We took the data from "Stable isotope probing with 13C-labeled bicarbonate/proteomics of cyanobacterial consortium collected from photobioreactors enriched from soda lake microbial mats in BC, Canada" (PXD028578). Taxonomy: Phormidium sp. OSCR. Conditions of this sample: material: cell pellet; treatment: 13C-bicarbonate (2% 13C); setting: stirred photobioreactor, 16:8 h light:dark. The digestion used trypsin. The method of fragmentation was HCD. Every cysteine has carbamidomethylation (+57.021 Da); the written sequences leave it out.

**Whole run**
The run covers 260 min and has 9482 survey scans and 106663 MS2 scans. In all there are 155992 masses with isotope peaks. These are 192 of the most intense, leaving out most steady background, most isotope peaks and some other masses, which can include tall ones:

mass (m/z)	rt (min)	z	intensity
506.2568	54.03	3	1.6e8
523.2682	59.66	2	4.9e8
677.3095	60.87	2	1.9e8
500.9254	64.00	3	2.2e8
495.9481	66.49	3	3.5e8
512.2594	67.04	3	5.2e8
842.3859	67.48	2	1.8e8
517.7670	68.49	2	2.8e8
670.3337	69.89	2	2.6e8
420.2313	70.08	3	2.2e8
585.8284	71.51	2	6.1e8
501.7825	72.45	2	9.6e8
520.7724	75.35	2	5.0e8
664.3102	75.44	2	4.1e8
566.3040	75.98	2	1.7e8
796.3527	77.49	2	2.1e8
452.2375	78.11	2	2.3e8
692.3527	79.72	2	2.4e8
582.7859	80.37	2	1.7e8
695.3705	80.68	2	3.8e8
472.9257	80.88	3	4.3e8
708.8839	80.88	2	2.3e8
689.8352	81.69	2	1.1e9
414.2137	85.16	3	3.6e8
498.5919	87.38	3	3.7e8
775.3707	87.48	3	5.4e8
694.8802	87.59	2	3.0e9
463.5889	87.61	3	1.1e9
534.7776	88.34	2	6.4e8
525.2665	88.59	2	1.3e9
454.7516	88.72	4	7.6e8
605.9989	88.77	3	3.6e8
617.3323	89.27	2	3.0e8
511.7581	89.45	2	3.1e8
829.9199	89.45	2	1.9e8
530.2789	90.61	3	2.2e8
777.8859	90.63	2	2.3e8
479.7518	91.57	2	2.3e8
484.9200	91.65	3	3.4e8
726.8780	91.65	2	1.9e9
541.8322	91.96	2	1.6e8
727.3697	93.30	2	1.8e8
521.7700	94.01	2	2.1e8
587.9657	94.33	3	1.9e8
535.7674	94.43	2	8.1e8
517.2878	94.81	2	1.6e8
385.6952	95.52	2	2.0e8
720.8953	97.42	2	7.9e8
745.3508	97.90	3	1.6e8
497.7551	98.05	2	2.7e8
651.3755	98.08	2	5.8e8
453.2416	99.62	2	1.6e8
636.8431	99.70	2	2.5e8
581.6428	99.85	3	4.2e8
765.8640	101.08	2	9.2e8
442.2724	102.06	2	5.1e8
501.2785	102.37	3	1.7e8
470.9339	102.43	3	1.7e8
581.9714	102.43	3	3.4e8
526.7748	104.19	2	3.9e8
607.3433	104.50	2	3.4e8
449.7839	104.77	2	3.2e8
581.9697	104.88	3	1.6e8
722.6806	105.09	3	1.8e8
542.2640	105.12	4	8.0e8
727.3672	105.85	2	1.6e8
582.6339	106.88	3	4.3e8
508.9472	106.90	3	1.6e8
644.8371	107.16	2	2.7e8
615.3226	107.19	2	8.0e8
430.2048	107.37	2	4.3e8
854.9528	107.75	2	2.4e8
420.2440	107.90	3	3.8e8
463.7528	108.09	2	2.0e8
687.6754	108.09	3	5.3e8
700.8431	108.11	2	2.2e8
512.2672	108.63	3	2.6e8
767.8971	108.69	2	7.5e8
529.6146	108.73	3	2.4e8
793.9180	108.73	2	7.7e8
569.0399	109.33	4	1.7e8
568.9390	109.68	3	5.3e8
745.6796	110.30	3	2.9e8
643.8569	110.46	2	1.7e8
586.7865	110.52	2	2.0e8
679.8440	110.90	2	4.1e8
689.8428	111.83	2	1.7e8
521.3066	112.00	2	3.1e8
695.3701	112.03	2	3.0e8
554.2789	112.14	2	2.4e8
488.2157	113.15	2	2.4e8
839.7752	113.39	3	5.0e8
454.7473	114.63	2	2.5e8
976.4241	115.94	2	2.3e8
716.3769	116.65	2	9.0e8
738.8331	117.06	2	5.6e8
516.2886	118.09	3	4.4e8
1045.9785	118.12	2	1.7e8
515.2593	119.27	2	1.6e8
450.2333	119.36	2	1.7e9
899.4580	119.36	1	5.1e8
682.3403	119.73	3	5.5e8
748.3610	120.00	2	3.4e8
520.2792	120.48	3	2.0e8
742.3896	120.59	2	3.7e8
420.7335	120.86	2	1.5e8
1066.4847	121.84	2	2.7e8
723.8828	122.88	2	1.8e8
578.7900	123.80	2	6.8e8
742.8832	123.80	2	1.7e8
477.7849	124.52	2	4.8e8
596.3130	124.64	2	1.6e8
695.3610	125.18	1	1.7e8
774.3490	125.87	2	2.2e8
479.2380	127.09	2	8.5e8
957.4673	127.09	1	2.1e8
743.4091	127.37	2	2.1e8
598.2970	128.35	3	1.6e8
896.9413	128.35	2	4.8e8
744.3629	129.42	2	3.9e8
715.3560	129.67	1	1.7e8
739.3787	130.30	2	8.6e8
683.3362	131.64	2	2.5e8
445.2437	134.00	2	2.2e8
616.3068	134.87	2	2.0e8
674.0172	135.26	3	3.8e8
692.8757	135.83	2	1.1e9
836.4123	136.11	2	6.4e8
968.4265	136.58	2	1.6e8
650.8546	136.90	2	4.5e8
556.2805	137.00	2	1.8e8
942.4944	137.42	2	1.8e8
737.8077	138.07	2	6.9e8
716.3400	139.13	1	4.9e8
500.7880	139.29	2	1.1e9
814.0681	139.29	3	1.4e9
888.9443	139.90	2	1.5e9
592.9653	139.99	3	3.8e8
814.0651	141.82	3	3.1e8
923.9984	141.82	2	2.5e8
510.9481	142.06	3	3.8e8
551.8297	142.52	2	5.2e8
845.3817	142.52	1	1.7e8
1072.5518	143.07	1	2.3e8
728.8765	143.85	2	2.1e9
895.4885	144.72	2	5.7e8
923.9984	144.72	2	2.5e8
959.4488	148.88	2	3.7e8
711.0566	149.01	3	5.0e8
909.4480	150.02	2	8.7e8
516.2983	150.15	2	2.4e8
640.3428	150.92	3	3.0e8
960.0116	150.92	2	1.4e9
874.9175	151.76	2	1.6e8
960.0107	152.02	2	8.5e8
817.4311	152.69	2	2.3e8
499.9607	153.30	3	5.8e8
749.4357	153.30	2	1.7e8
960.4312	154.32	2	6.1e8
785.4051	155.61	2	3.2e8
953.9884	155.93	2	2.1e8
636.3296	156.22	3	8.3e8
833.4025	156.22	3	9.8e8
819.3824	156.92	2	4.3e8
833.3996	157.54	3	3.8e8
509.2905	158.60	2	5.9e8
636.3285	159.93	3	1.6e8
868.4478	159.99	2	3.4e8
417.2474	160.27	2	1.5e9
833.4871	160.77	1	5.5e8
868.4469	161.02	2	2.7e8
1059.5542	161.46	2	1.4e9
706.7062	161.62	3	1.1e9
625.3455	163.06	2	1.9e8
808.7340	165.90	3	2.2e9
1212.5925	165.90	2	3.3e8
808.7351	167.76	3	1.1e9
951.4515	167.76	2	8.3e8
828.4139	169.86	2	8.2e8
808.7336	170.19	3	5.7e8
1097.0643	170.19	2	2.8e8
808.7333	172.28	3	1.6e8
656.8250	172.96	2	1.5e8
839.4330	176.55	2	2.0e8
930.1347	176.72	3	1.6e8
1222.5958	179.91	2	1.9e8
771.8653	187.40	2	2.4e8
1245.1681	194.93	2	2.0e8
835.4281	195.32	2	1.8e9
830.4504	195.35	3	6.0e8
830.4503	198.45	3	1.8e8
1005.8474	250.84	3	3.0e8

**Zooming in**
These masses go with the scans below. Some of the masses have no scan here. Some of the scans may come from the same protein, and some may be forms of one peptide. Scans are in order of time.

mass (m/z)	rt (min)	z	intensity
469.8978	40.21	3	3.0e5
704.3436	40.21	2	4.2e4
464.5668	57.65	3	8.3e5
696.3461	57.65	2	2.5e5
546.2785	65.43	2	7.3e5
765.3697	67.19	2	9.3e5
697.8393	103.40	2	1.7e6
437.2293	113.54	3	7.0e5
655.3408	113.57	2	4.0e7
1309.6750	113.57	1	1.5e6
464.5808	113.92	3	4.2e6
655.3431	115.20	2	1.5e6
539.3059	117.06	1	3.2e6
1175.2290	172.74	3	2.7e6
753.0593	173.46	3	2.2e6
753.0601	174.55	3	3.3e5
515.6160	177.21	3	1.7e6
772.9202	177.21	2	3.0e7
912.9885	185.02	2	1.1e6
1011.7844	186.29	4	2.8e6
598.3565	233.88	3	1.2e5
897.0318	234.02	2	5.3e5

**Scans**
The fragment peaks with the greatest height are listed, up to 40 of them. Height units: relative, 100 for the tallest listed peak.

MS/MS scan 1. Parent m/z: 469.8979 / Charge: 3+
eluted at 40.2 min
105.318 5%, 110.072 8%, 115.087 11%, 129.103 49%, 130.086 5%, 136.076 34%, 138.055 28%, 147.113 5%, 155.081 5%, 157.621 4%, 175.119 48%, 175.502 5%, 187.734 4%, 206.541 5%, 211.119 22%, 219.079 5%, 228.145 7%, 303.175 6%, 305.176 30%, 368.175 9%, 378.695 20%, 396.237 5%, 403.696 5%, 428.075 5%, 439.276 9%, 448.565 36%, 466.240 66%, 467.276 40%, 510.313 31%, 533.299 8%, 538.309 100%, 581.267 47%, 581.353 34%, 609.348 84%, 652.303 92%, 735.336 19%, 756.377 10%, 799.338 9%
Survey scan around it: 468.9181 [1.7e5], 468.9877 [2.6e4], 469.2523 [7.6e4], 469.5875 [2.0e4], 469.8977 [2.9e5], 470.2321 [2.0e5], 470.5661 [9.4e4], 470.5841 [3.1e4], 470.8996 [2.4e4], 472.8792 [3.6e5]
Assignment: ARPAAAAM(ox)ADYQR, 99%
Explained peaks:
mz,ion
538.309,b(6)
652.303,y(5)
609.348,b(7)
466.240,y(3)
175.119,y(1)
581.267,y(4)
467.276,b(5)
448.565,prec-CH4SO^3
581.353,a(7)
136.076,Y immonium
510.313,a(6)
305.176,b(7)^2
211.119,b(2)-NH3
378.695,b(8)^2
735.336,y(6)-CH4SO
756.377,b(8)
799.338,y(6)
439.276,a(5)
228.145,b(2)
303.175,y(2)
396.237,b(4)
219.079,AM(ox) internal

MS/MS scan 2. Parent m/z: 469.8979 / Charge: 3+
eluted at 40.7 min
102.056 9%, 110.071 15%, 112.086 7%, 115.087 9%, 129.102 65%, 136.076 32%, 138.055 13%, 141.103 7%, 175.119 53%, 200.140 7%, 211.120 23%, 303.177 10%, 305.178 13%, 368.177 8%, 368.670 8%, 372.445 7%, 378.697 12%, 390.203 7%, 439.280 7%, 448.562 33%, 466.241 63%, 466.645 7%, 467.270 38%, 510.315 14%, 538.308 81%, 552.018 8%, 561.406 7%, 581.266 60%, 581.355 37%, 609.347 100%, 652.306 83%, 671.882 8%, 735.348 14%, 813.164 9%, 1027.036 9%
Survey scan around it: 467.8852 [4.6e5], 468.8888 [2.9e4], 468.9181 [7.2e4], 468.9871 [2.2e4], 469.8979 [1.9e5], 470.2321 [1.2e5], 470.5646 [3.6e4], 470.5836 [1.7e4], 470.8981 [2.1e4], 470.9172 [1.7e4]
The same precursor as scan 1. Shared peaks include scan 1's b(7), b(7)^2, b(8)^2, y(1), y(2), y(3), y(4) and y(5).
Assignment: ARPAAAAM(ox)ADYQR, 99%
Explained peaks:
mz,ion
609.347,b(7)
652.306,y(5)
538.308,b(6)
466.241,y(3)
581.266,y(4)
175.119,y(1)
467.270,b(5)
581.355,a(7)
448.562,prec-CH4SO^3
136.076,Y immonium
211.120,b(2)-NH3
510.315,a(6)
305.178,b(7)^2
378.697,b(8)^2
303.177,y(2)
112.086,R-NH3 immonium
439.280,a(5)

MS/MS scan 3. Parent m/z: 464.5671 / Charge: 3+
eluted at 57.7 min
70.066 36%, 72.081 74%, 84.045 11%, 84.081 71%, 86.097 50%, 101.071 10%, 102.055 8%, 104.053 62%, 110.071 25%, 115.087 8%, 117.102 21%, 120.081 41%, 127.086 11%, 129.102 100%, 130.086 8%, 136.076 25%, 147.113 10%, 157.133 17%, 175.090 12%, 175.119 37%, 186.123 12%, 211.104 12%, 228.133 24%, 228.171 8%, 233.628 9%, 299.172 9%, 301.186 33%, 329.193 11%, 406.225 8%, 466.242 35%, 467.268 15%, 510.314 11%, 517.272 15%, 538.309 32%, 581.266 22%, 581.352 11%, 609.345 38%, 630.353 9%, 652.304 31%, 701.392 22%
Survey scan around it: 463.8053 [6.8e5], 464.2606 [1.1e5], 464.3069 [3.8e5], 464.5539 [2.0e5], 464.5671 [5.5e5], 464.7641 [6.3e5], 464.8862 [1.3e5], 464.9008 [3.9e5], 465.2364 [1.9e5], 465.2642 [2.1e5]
Relative to scan 1, this peptide measures about 15.99 Da lighter. The peaks in common include scan 1's b(5), b(6), b(7), y(1), y(3), y(4) and y(5).
Assignment: ARPAAAAMADYQR, 99%
Explained peaks:
mz,ion
104.053,M immonium
609.345,b(7)
175.119,y(1)
70.066,P immonium
466.242,y(3)
538.309,b(6)
652.304,y(5)
136.076,Y immonium
581.266,y(4)
467.268,b(5)
510.314,a(6)
581.352,a(7)
84.045,Q-NH3 immonium
101.071,Q immonium
Looks chimeric with: VQALAEAAR [z=2] - b(2) 228.133, b(3) 299.172, y(5) 517.272, y(6) 630.353, y(7) 701.392

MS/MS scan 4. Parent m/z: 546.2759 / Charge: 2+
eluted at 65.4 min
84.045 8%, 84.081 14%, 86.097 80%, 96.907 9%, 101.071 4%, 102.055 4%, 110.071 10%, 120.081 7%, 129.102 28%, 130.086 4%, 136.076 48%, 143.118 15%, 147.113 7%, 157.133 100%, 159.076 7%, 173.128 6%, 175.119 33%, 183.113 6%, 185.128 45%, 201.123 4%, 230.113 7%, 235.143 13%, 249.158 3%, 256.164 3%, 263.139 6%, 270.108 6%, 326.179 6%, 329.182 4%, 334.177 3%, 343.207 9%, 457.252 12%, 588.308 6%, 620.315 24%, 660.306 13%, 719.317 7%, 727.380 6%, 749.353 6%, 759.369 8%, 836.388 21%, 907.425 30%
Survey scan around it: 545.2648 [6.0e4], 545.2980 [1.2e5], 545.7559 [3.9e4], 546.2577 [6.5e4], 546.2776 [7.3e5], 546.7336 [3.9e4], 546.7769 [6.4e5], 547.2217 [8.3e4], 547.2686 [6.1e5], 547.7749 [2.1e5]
Assignment: AIASEYNPAR, 99%
Explained peaks:
mz,ion
157.133,a(2)
86.097,L/I immonium
136.076,Y immonium
185.128,b(2)
175.119,y(1)
907.425,y(8)
620.315,y(5)
836.388,y(7)
457.252,y(4)
343.207,y(3)
84.045,E-H2O immonium
159.076,AS internal
749.353,b(7)
326.179,y(3)-NH3
102.055,E immonium
256.164,b(3)

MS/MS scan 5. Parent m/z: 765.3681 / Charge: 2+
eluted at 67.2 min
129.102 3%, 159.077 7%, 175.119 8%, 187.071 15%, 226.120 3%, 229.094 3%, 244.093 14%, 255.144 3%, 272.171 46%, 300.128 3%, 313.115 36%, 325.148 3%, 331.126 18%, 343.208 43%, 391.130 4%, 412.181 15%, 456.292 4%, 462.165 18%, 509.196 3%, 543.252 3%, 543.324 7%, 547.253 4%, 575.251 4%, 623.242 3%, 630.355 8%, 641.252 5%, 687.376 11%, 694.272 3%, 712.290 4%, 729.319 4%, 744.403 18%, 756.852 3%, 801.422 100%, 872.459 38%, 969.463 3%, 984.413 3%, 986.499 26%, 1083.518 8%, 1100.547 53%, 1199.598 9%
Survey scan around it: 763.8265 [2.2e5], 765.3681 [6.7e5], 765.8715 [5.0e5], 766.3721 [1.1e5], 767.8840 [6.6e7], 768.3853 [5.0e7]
Assignment: not identified

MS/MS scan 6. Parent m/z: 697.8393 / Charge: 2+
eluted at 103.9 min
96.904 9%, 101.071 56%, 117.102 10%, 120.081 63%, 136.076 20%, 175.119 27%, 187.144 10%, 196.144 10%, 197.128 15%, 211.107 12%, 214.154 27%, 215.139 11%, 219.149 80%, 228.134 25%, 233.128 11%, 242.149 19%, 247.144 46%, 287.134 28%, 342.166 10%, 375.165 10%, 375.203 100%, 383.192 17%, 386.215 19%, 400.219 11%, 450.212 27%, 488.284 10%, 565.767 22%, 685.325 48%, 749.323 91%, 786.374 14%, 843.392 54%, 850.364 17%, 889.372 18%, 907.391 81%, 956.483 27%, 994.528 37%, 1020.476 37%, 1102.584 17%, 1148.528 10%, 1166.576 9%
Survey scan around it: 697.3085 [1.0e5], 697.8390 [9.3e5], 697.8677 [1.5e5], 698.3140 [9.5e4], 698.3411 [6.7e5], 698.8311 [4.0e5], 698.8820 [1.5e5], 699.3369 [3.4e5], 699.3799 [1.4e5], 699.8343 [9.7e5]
Assignment: FVQLGTPSDAGM(ox)R, 99%
Explained peaks:
mz,ion
375.203,b(3)
749.323,y(7)
907.391,y(9)
219.149,a(2)
120.081,F immonium
101.071,Q immonium
843.392,y(9)-CH4SO
685.325,y(7)-CH4SO
247.144,b(2)
1020.476,y(10)
450.212,y(4)
175.119,y(1)
214.154,QL-CO internal
956.483,y(10)-CH4SO
228.134,VQ internal
565.767,y(11)-H2O^2
242.149,QL internal
386.215,y(4)-CH4SO
850.364,y(8)
786.374,y(8)-CH4SO
400.219,QLGT internal
375.165,y(7)^2
488.284,b(4)
1148.528,y(11)

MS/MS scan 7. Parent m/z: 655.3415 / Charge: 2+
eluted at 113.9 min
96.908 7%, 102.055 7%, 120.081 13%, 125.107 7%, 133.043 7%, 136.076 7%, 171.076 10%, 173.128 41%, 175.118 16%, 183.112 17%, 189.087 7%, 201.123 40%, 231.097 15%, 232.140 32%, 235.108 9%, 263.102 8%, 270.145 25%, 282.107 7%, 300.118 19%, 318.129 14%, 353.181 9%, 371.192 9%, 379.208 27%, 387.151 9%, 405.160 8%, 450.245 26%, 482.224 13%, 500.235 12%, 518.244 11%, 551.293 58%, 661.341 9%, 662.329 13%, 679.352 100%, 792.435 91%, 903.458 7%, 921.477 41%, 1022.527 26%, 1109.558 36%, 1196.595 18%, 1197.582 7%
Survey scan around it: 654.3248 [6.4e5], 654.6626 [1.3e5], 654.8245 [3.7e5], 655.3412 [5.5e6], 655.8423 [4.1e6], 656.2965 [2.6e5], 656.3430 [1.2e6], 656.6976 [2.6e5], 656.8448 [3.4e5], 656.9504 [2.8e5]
Assignment: LSSTEIQTAFGR, 99%
Explained peaks:
mz,ion
679.352,y(6)
792.435,y(7)
551.293,y(5)
173.128,a(2)
921.477,y(8)
201.123,b(2)
1109.558,y(10)
232.140,y(2)
379.208,y(3)
450.245,y(4)
1022.527,y(9)
270.145,b(3)-H2O
300.118,STE-H2O internal
1196.595,y(11)
183.112,b(2)-H2O
175.118,y(1)
231.097,TE internal
318.129,STE internal
662.329,y(6)-NH3
120.081,F immonium
500.235,b(5)-H2O
518.244,b(5)
171.076,ST-H2O internal
371.192,b(4)-H2O
661.341,y(6)-H2O
405.160,SSTE internal
189.087,ST internal
102.055,E immonium

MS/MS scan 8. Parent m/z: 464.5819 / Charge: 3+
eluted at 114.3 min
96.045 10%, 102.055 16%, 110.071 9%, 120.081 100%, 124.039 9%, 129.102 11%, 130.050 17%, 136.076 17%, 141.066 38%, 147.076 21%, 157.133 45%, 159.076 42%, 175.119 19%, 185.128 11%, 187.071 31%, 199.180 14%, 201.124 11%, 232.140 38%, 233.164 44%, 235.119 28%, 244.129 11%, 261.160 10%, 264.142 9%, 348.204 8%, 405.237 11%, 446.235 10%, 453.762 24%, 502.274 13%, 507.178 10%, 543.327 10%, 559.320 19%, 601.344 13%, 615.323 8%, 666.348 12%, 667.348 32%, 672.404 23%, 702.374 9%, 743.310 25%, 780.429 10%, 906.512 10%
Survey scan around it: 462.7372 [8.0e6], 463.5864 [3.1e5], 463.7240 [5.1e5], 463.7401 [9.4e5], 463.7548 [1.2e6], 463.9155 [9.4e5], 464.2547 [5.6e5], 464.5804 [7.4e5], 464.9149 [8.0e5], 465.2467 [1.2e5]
Assignment: GEEGLPHLIVDGR, 99%
Explained peaks:
mz,ion
159.076,a(2)
232.140,y(2)
187.071,b(2)
453.762,y(8)^2
672.404,y(6)
175.119,y(1)
559.320,y(5)
102.055,E immonium
405.237,y(7)^2
446.235,y(4)
906.512,y(8)
110.071,H immonium
348.204,LPH internal

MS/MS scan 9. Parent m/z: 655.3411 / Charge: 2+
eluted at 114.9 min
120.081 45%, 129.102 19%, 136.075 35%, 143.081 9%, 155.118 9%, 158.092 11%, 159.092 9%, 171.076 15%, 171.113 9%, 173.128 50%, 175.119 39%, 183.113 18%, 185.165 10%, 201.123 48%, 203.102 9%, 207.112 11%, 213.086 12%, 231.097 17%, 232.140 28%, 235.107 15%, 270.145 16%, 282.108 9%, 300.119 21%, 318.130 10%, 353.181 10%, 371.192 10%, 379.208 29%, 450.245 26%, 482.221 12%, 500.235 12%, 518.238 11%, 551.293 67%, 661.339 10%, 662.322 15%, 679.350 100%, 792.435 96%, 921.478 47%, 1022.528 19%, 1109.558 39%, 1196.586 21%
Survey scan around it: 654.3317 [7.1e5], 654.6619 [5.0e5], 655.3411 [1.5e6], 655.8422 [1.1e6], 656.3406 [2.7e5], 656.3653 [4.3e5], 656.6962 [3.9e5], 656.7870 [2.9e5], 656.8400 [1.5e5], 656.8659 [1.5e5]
The same precursor as scan 7. Recurring here: scan 7's y(4), y(5), y(6), y(7), y(8), y(9), y(10) and y(11).
Assignment: LSSTEIQTAFGR, 99%
Explained peaks:
mz,ion
679.350,y(6)
792.435,y(7)
551.293,y(5)
173.128,a(2)
201.123,b(2)
921.478,y(8)
120.081,F immonium
175.119,y(1)
1109.558,y(10)
379.208,y(3)
232.140,y(2)
450.245,y(4)
1196.586,y(11)
300.119,STE-H2O internal
1022.528,y(9)
183.113,b(2)-H2O
231.097,TE internal
270.145,b(3)-H2O
662.322,y(6)-NH3
213.086,TE-H2O internal
500.235,b(5)-H2O
158.092,y(1)-NH3
318.130,STE internal
371.192,b(4)-H2O
661.339,y(6)-H2O
203.102,TE-CO internal

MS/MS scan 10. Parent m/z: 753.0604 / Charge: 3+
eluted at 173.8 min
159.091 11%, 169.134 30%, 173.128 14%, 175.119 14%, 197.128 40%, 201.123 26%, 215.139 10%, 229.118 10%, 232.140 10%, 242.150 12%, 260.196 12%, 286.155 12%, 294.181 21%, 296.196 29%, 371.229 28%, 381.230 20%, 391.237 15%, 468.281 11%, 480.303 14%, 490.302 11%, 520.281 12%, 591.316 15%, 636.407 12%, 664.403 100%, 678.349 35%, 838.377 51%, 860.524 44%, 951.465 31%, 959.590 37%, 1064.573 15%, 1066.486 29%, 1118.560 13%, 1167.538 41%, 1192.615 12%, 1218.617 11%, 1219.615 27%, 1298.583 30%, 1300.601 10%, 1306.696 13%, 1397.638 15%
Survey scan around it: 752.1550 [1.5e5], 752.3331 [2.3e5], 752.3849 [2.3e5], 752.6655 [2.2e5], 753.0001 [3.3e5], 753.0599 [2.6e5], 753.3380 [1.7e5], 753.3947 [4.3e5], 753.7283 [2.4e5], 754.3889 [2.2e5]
Assignment: KELPPVPVVMTDLCSAEMIK, 99%
Explained peaks:
mz,ion
664.403,b(6)
838.377,y(7)
860.524,b(8)
1167.538,y(10)
197.128,PV internal
959.590,b(9)
678.349,y(6)
951.465,y(8)
1298.583,y(11)
169.134,PV-CO internal
1066.486,y(9)
296.196,VPV internal
371.229,b(3)
201.123,DL-CO internal
294.181,PPV internal
381.230,b(7)^2
1397.638,y(12)
591.316,y(5)
391.237,y(3)
480.303,b(9)^2
1306.696,b(12)
520.281,y(4)
260.196,y(2)
636.407,a(6)
490.302,PPVPV internal
468.281,b(4)
229.118,DL internal

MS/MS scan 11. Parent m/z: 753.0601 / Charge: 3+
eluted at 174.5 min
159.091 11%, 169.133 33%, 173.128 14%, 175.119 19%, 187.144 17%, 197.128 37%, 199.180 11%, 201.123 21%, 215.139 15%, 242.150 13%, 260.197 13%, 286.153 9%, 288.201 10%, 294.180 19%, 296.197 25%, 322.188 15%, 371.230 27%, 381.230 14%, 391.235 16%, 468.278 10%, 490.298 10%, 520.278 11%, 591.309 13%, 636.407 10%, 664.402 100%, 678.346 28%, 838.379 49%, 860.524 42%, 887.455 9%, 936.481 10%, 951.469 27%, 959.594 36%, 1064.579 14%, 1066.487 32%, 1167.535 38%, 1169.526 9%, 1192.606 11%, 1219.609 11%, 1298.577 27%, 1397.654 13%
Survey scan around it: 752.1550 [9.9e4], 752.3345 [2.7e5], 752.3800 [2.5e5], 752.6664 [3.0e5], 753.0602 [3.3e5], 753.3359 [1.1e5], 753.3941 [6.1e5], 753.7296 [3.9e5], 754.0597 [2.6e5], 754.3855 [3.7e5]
The same precursor as scan 10. Shared peaks include scan 10's y(5), y(6), y(7), y(8), y(9), y(10), y(11) and y(12).
Assignment: KELPPVPVVMTDLCSAEMIK, 99%
Explained peaks:
mz,ion
664.402,b(6)
838.379,y(7)
860.524,b(8)
1167.535,y(10)
197.128,PV internal
959.594,b(9)
169.133,PV-CO internal
1066.487,y(9)
678.346,y(6)
951.469,y(8)
1298.577,y(11)
371.230,b(3)
296.197,VPV internal
294.180,PPV internal
391.235,y(3)
381.230,b(7)^2
1397.654,y(12)
591.309,y(5)
260.197,y(2)
520.278,y(4)
468.278,b(4)
490.298,PPVPV internal
636.407,a(6)

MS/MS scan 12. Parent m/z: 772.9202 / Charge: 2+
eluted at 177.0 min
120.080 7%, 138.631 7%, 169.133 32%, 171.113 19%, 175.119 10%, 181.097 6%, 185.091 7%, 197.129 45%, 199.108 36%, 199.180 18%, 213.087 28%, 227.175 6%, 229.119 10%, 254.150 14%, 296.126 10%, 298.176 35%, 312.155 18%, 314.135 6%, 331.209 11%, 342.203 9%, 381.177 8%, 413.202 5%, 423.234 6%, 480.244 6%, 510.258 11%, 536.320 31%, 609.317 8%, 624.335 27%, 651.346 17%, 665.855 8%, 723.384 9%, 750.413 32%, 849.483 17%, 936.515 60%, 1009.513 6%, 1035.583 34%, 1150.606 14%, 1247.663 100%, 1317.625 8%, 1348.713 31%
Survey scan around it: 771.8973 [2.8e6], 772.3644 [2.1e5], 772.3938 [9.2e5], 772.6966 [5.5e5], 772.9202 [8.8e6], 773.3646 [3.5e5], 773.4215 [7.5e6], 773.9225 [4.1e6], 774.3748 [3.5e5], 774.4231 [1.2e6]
Assignment: VPTPDVSVVDLTFR, 99%
Explained peaks:
mz,ion
1247.663,y(11)
936.515,y(8)
197.129,b(2)
199.108,PT internal
298.176,b(3)
1035.583,y(9)
750.413,y(6)
169.133,a(2)
1348.713,y(12)
536.320,y(4)
213.087,PD internal
624.335,y(11)^2
171.113,PT-CO internal
312.155,PDV internal
849.483,y(7)
651.346,y(5)
1150.606,y(10)
510.258,b(5)
229.119,DL internal
296.126,TPD-H2O internal
175.119,y(1)
723.384,y(13)^2
665.855,y(12)-H2O^2
120.080,F immonium
185.091,PD-CO internal
314.135,TPD internal
1009.513,b(10)
181.097,PT-H2O internal
423.234,y(3)
413.202,TPDV internal

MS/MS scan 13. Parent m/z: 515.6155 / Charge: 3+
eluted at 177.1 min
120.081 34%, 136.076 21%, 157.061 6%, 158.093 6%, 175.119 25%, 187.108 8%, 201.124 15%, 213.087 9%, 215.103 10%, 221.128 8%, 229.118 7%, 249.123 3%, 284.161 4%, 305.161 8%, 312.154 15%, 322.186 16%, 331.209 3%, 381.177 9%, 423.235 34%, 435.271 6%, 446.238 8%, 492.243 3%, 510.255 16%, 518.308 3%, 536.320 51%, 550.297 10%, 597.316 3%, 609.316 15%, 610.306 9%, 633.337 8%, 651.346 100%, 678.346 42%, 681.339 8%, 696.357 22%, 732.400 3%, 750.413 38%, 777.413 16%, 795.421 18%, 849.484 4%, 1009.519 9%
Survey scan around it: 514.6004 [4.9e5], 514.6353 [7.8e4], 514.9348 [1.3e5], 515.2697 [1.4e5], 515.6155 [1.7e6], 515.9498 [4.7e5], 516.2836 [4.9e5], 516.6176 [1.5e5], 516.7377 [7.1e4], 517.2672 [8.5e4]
Same neutral mass as scan 12, in a different charge state and at about the same time. The peaks in common include scan 12's b(5), b(10), y(1), y(3), y(4), y(5), y(6) and y(7).
Assignment: VPTPDVSVVDLTFR, 95%
Explained peaks:
mz,ion
651.346,y(5)
536.320,y(4)
678.346,b(7)-H2O
750.413,y(6)
423.235,y(3)
120.081,F immonium
175.119,y(1)
696.357,b(7)
795.421,b(8)
322.186,y(2)
510.255,b(5)
777.413,b(8)-H2O
312.154,PDV internal
201.124,DL-CO internal
215.103,DV internal
213.087,PD internal
1009.519,b(10)
221.128,TF-CO internal
187.108,VS internal
633.337,y(5)-H2O
305.161,y(2)-NH3
229.118,DL internal
158.093,y(1)-NH3
849.484,y(7)
492.243,b(5)-H2O
249.123,TF internal
518.308,y(4)-H2O
732.400,y(6)-H2O

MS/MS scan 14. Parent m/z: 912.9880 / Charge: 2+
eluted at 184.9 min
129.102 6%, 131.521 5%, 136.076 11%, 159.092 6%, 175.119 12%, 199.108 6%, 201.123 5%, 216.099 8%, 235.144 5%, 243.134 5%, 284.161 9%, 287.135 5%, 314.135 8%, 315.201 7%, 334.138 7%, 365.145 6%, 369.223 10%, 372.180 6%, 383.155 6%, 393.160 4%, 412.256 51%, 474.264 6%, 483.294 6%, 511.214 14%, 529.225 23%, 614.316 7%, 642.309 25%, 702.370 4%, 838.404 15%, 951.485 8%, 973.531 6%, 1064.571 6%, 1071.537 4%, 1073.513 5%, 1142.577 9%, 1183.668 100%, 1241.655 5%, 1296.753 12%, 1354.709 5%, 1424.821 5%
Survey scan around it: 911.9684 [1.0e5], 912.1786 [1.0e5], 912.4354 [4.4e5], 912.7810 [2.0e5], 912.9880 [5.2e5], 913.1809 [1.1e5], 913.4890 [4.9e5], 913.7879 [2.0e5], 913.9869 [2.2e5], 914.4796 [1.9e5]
Assignment: DPTSQIPIEELQLSVR, 90%
Source protein: DNA-directed RNA polymerase subunit alpha (rpoA, K9VNH4, Phormidium nigroviride)
Explained peaks:
mz,ion
1183.668,y(10)
642.309,b(6)
529.225,b(5)
511.214,b(5)-H2O
1296.753,y(11)
175.119,y(1)
314.135,b(3)
216.099,SQ internal
614.316,a(6)
973.531,y(8)
383.155,b(4)-H2O
199.108,PT internal
243.134,IE internal
201.123,LS internal
1424.821,y(12)

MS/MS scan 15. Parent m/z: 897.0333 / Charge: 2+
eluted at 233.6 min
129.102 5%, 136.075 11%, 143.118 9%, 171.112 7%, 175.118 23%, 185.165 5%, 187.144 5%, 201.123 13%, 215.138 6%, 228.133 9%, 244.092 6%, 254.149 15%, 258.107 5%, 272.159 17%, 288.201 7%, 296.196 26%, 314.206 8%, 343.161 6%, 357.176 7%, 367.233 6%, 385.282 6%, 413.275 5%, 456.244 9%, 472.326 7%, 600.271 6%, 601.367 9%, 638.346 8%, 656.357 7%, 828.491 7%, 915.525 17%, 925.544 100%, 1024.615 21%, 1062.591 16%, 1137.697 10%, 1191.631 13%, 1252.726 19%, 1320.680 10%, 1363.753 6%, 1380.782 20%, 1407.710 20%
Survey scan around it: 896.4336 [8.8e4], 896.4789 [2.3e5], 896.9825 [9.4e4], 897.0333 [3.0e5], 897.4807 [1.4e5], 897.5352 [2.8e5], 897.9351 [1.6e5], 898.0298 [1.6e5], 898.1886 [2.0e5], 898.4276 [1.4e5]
Assignment: ISLVQDLVPILEQVAR, 99%
Explained peaks:
mz,ion
925.544,y(8)
296.196,b(3)-H2O
175.118,y(1)
1024.615,y(9)
1380.782,y(12)
1252.726,y(11)
201.123,b(2)
1137.697,y(10)
143.118,VA-CO internal
456.244,LVQD internal
228.133,VQ internal
638.346,b(6)-H2O
314.206,b(3)
656.357,b(6)
357.176,QDL internal
828.491,y(7)
171.112,VA internal
343.161,VQD internal
244.092,QD internal
385.282,a(4)
1363.753,y(12)-NH3
258.107,EQ internal
413.275,b(4)

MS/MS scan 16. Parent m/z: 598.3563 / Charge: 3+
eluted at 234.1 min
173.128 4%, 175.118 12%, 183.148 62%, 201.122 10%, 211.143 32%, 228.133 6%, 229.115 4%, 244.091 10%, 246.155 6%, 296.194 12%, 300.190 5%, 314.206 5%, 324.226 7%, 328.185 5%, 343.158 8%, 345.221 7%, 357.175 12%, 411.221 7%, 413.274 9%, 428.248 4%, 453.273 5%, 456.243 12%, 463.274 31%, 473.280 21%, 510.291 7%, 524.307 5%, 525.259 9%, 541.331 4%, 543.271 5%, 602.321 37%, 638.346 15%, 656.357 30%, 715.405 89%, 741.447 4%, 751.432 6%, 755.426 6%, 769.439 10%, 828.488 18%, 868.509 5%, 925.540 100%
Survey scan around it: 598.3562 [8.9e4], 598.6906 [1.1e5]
Same neutral mass as scan 15, at another charge. Shared peaks include that scan's b(2), b(3), b(4), b(6), y(1), y(7) and y(8).
Assignment: ISLVQDLVPILEQVAR, 99%
Explained peaks:
mz,ion
925.540,y(8)
715.405,y(6)
183.148,PI-CO internal
602.321,y(5)
211.143,PI internal
463.274,y(8)^2
656.357,b(6)
473.280,y(4)
828.488,y(7)
638.346,b(6)-H2O
357.175,QDL internal
296.194,b(3)-H2O
456.243,LVQD internal
175.118,y(1)
201.122,b(2)
769.439,b(7)
244.091,QD internal
413.274,b(4)
343.158,VQD internal
324.226,PIL internal
345.221,y(3)
246.155,y(2)
751.432,b(7)-H2O
228.133,VQ internal
868.509,b(8)
328.185,DLV internal
524.307,b(5)-NH3
300.190,SLV internal
314.206,b(3)
173.128,a(2)
741.447,a(7)
229.115,DL internal
541.331,b(5)
428.248,SLVQ internal

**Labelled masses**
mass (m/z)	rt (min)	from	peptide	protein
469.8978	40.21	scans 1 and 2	ARPAAAAM(ox)ADYQR	-
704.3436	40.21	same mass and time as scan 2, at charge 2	ARPAAAAM(ox)ADYQR	-
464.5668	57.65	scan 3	ARPAAAAMADYQR	-
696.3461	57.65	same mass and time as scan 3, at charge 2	ARPAAAAMADYQR	-
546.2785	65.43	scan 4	AIASEYNPAR	-
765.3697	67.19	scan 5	not assigned	-
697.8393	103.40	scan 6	FVQLGTPSDAGM(ox)R	-
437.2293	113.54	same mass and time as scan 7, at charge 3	LSSTEIQTAFGR	-
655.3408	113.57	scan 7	LSSTEIQTAFGR	-
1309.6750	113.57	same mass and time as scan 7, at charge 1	LSSTEIQTAFGR	-
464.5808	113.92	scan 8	GEEGLPHLIVDGR	-
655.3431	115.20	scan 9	LSSTEIQTAFGR	-
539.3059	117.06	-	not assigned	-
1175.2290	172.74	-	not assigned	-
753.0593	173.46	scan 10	KELPPVPVVMTDLCSAEMIK	-
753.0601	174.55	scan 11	KELPPVPVVMTDLCSAEMIK	-
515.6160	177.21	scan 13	VPTPDVSVVDLTFR	-
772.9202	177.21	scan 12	VPTPDVSVVDLTFR	-
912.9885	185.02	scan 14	DPTSQIPIEELQLSVR	rpoA
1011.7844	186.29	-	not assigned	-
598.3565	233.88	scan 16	ISLVQDLVPILEQVAR	-
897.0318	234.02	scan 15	ISLVQDLVPILEQVAR	-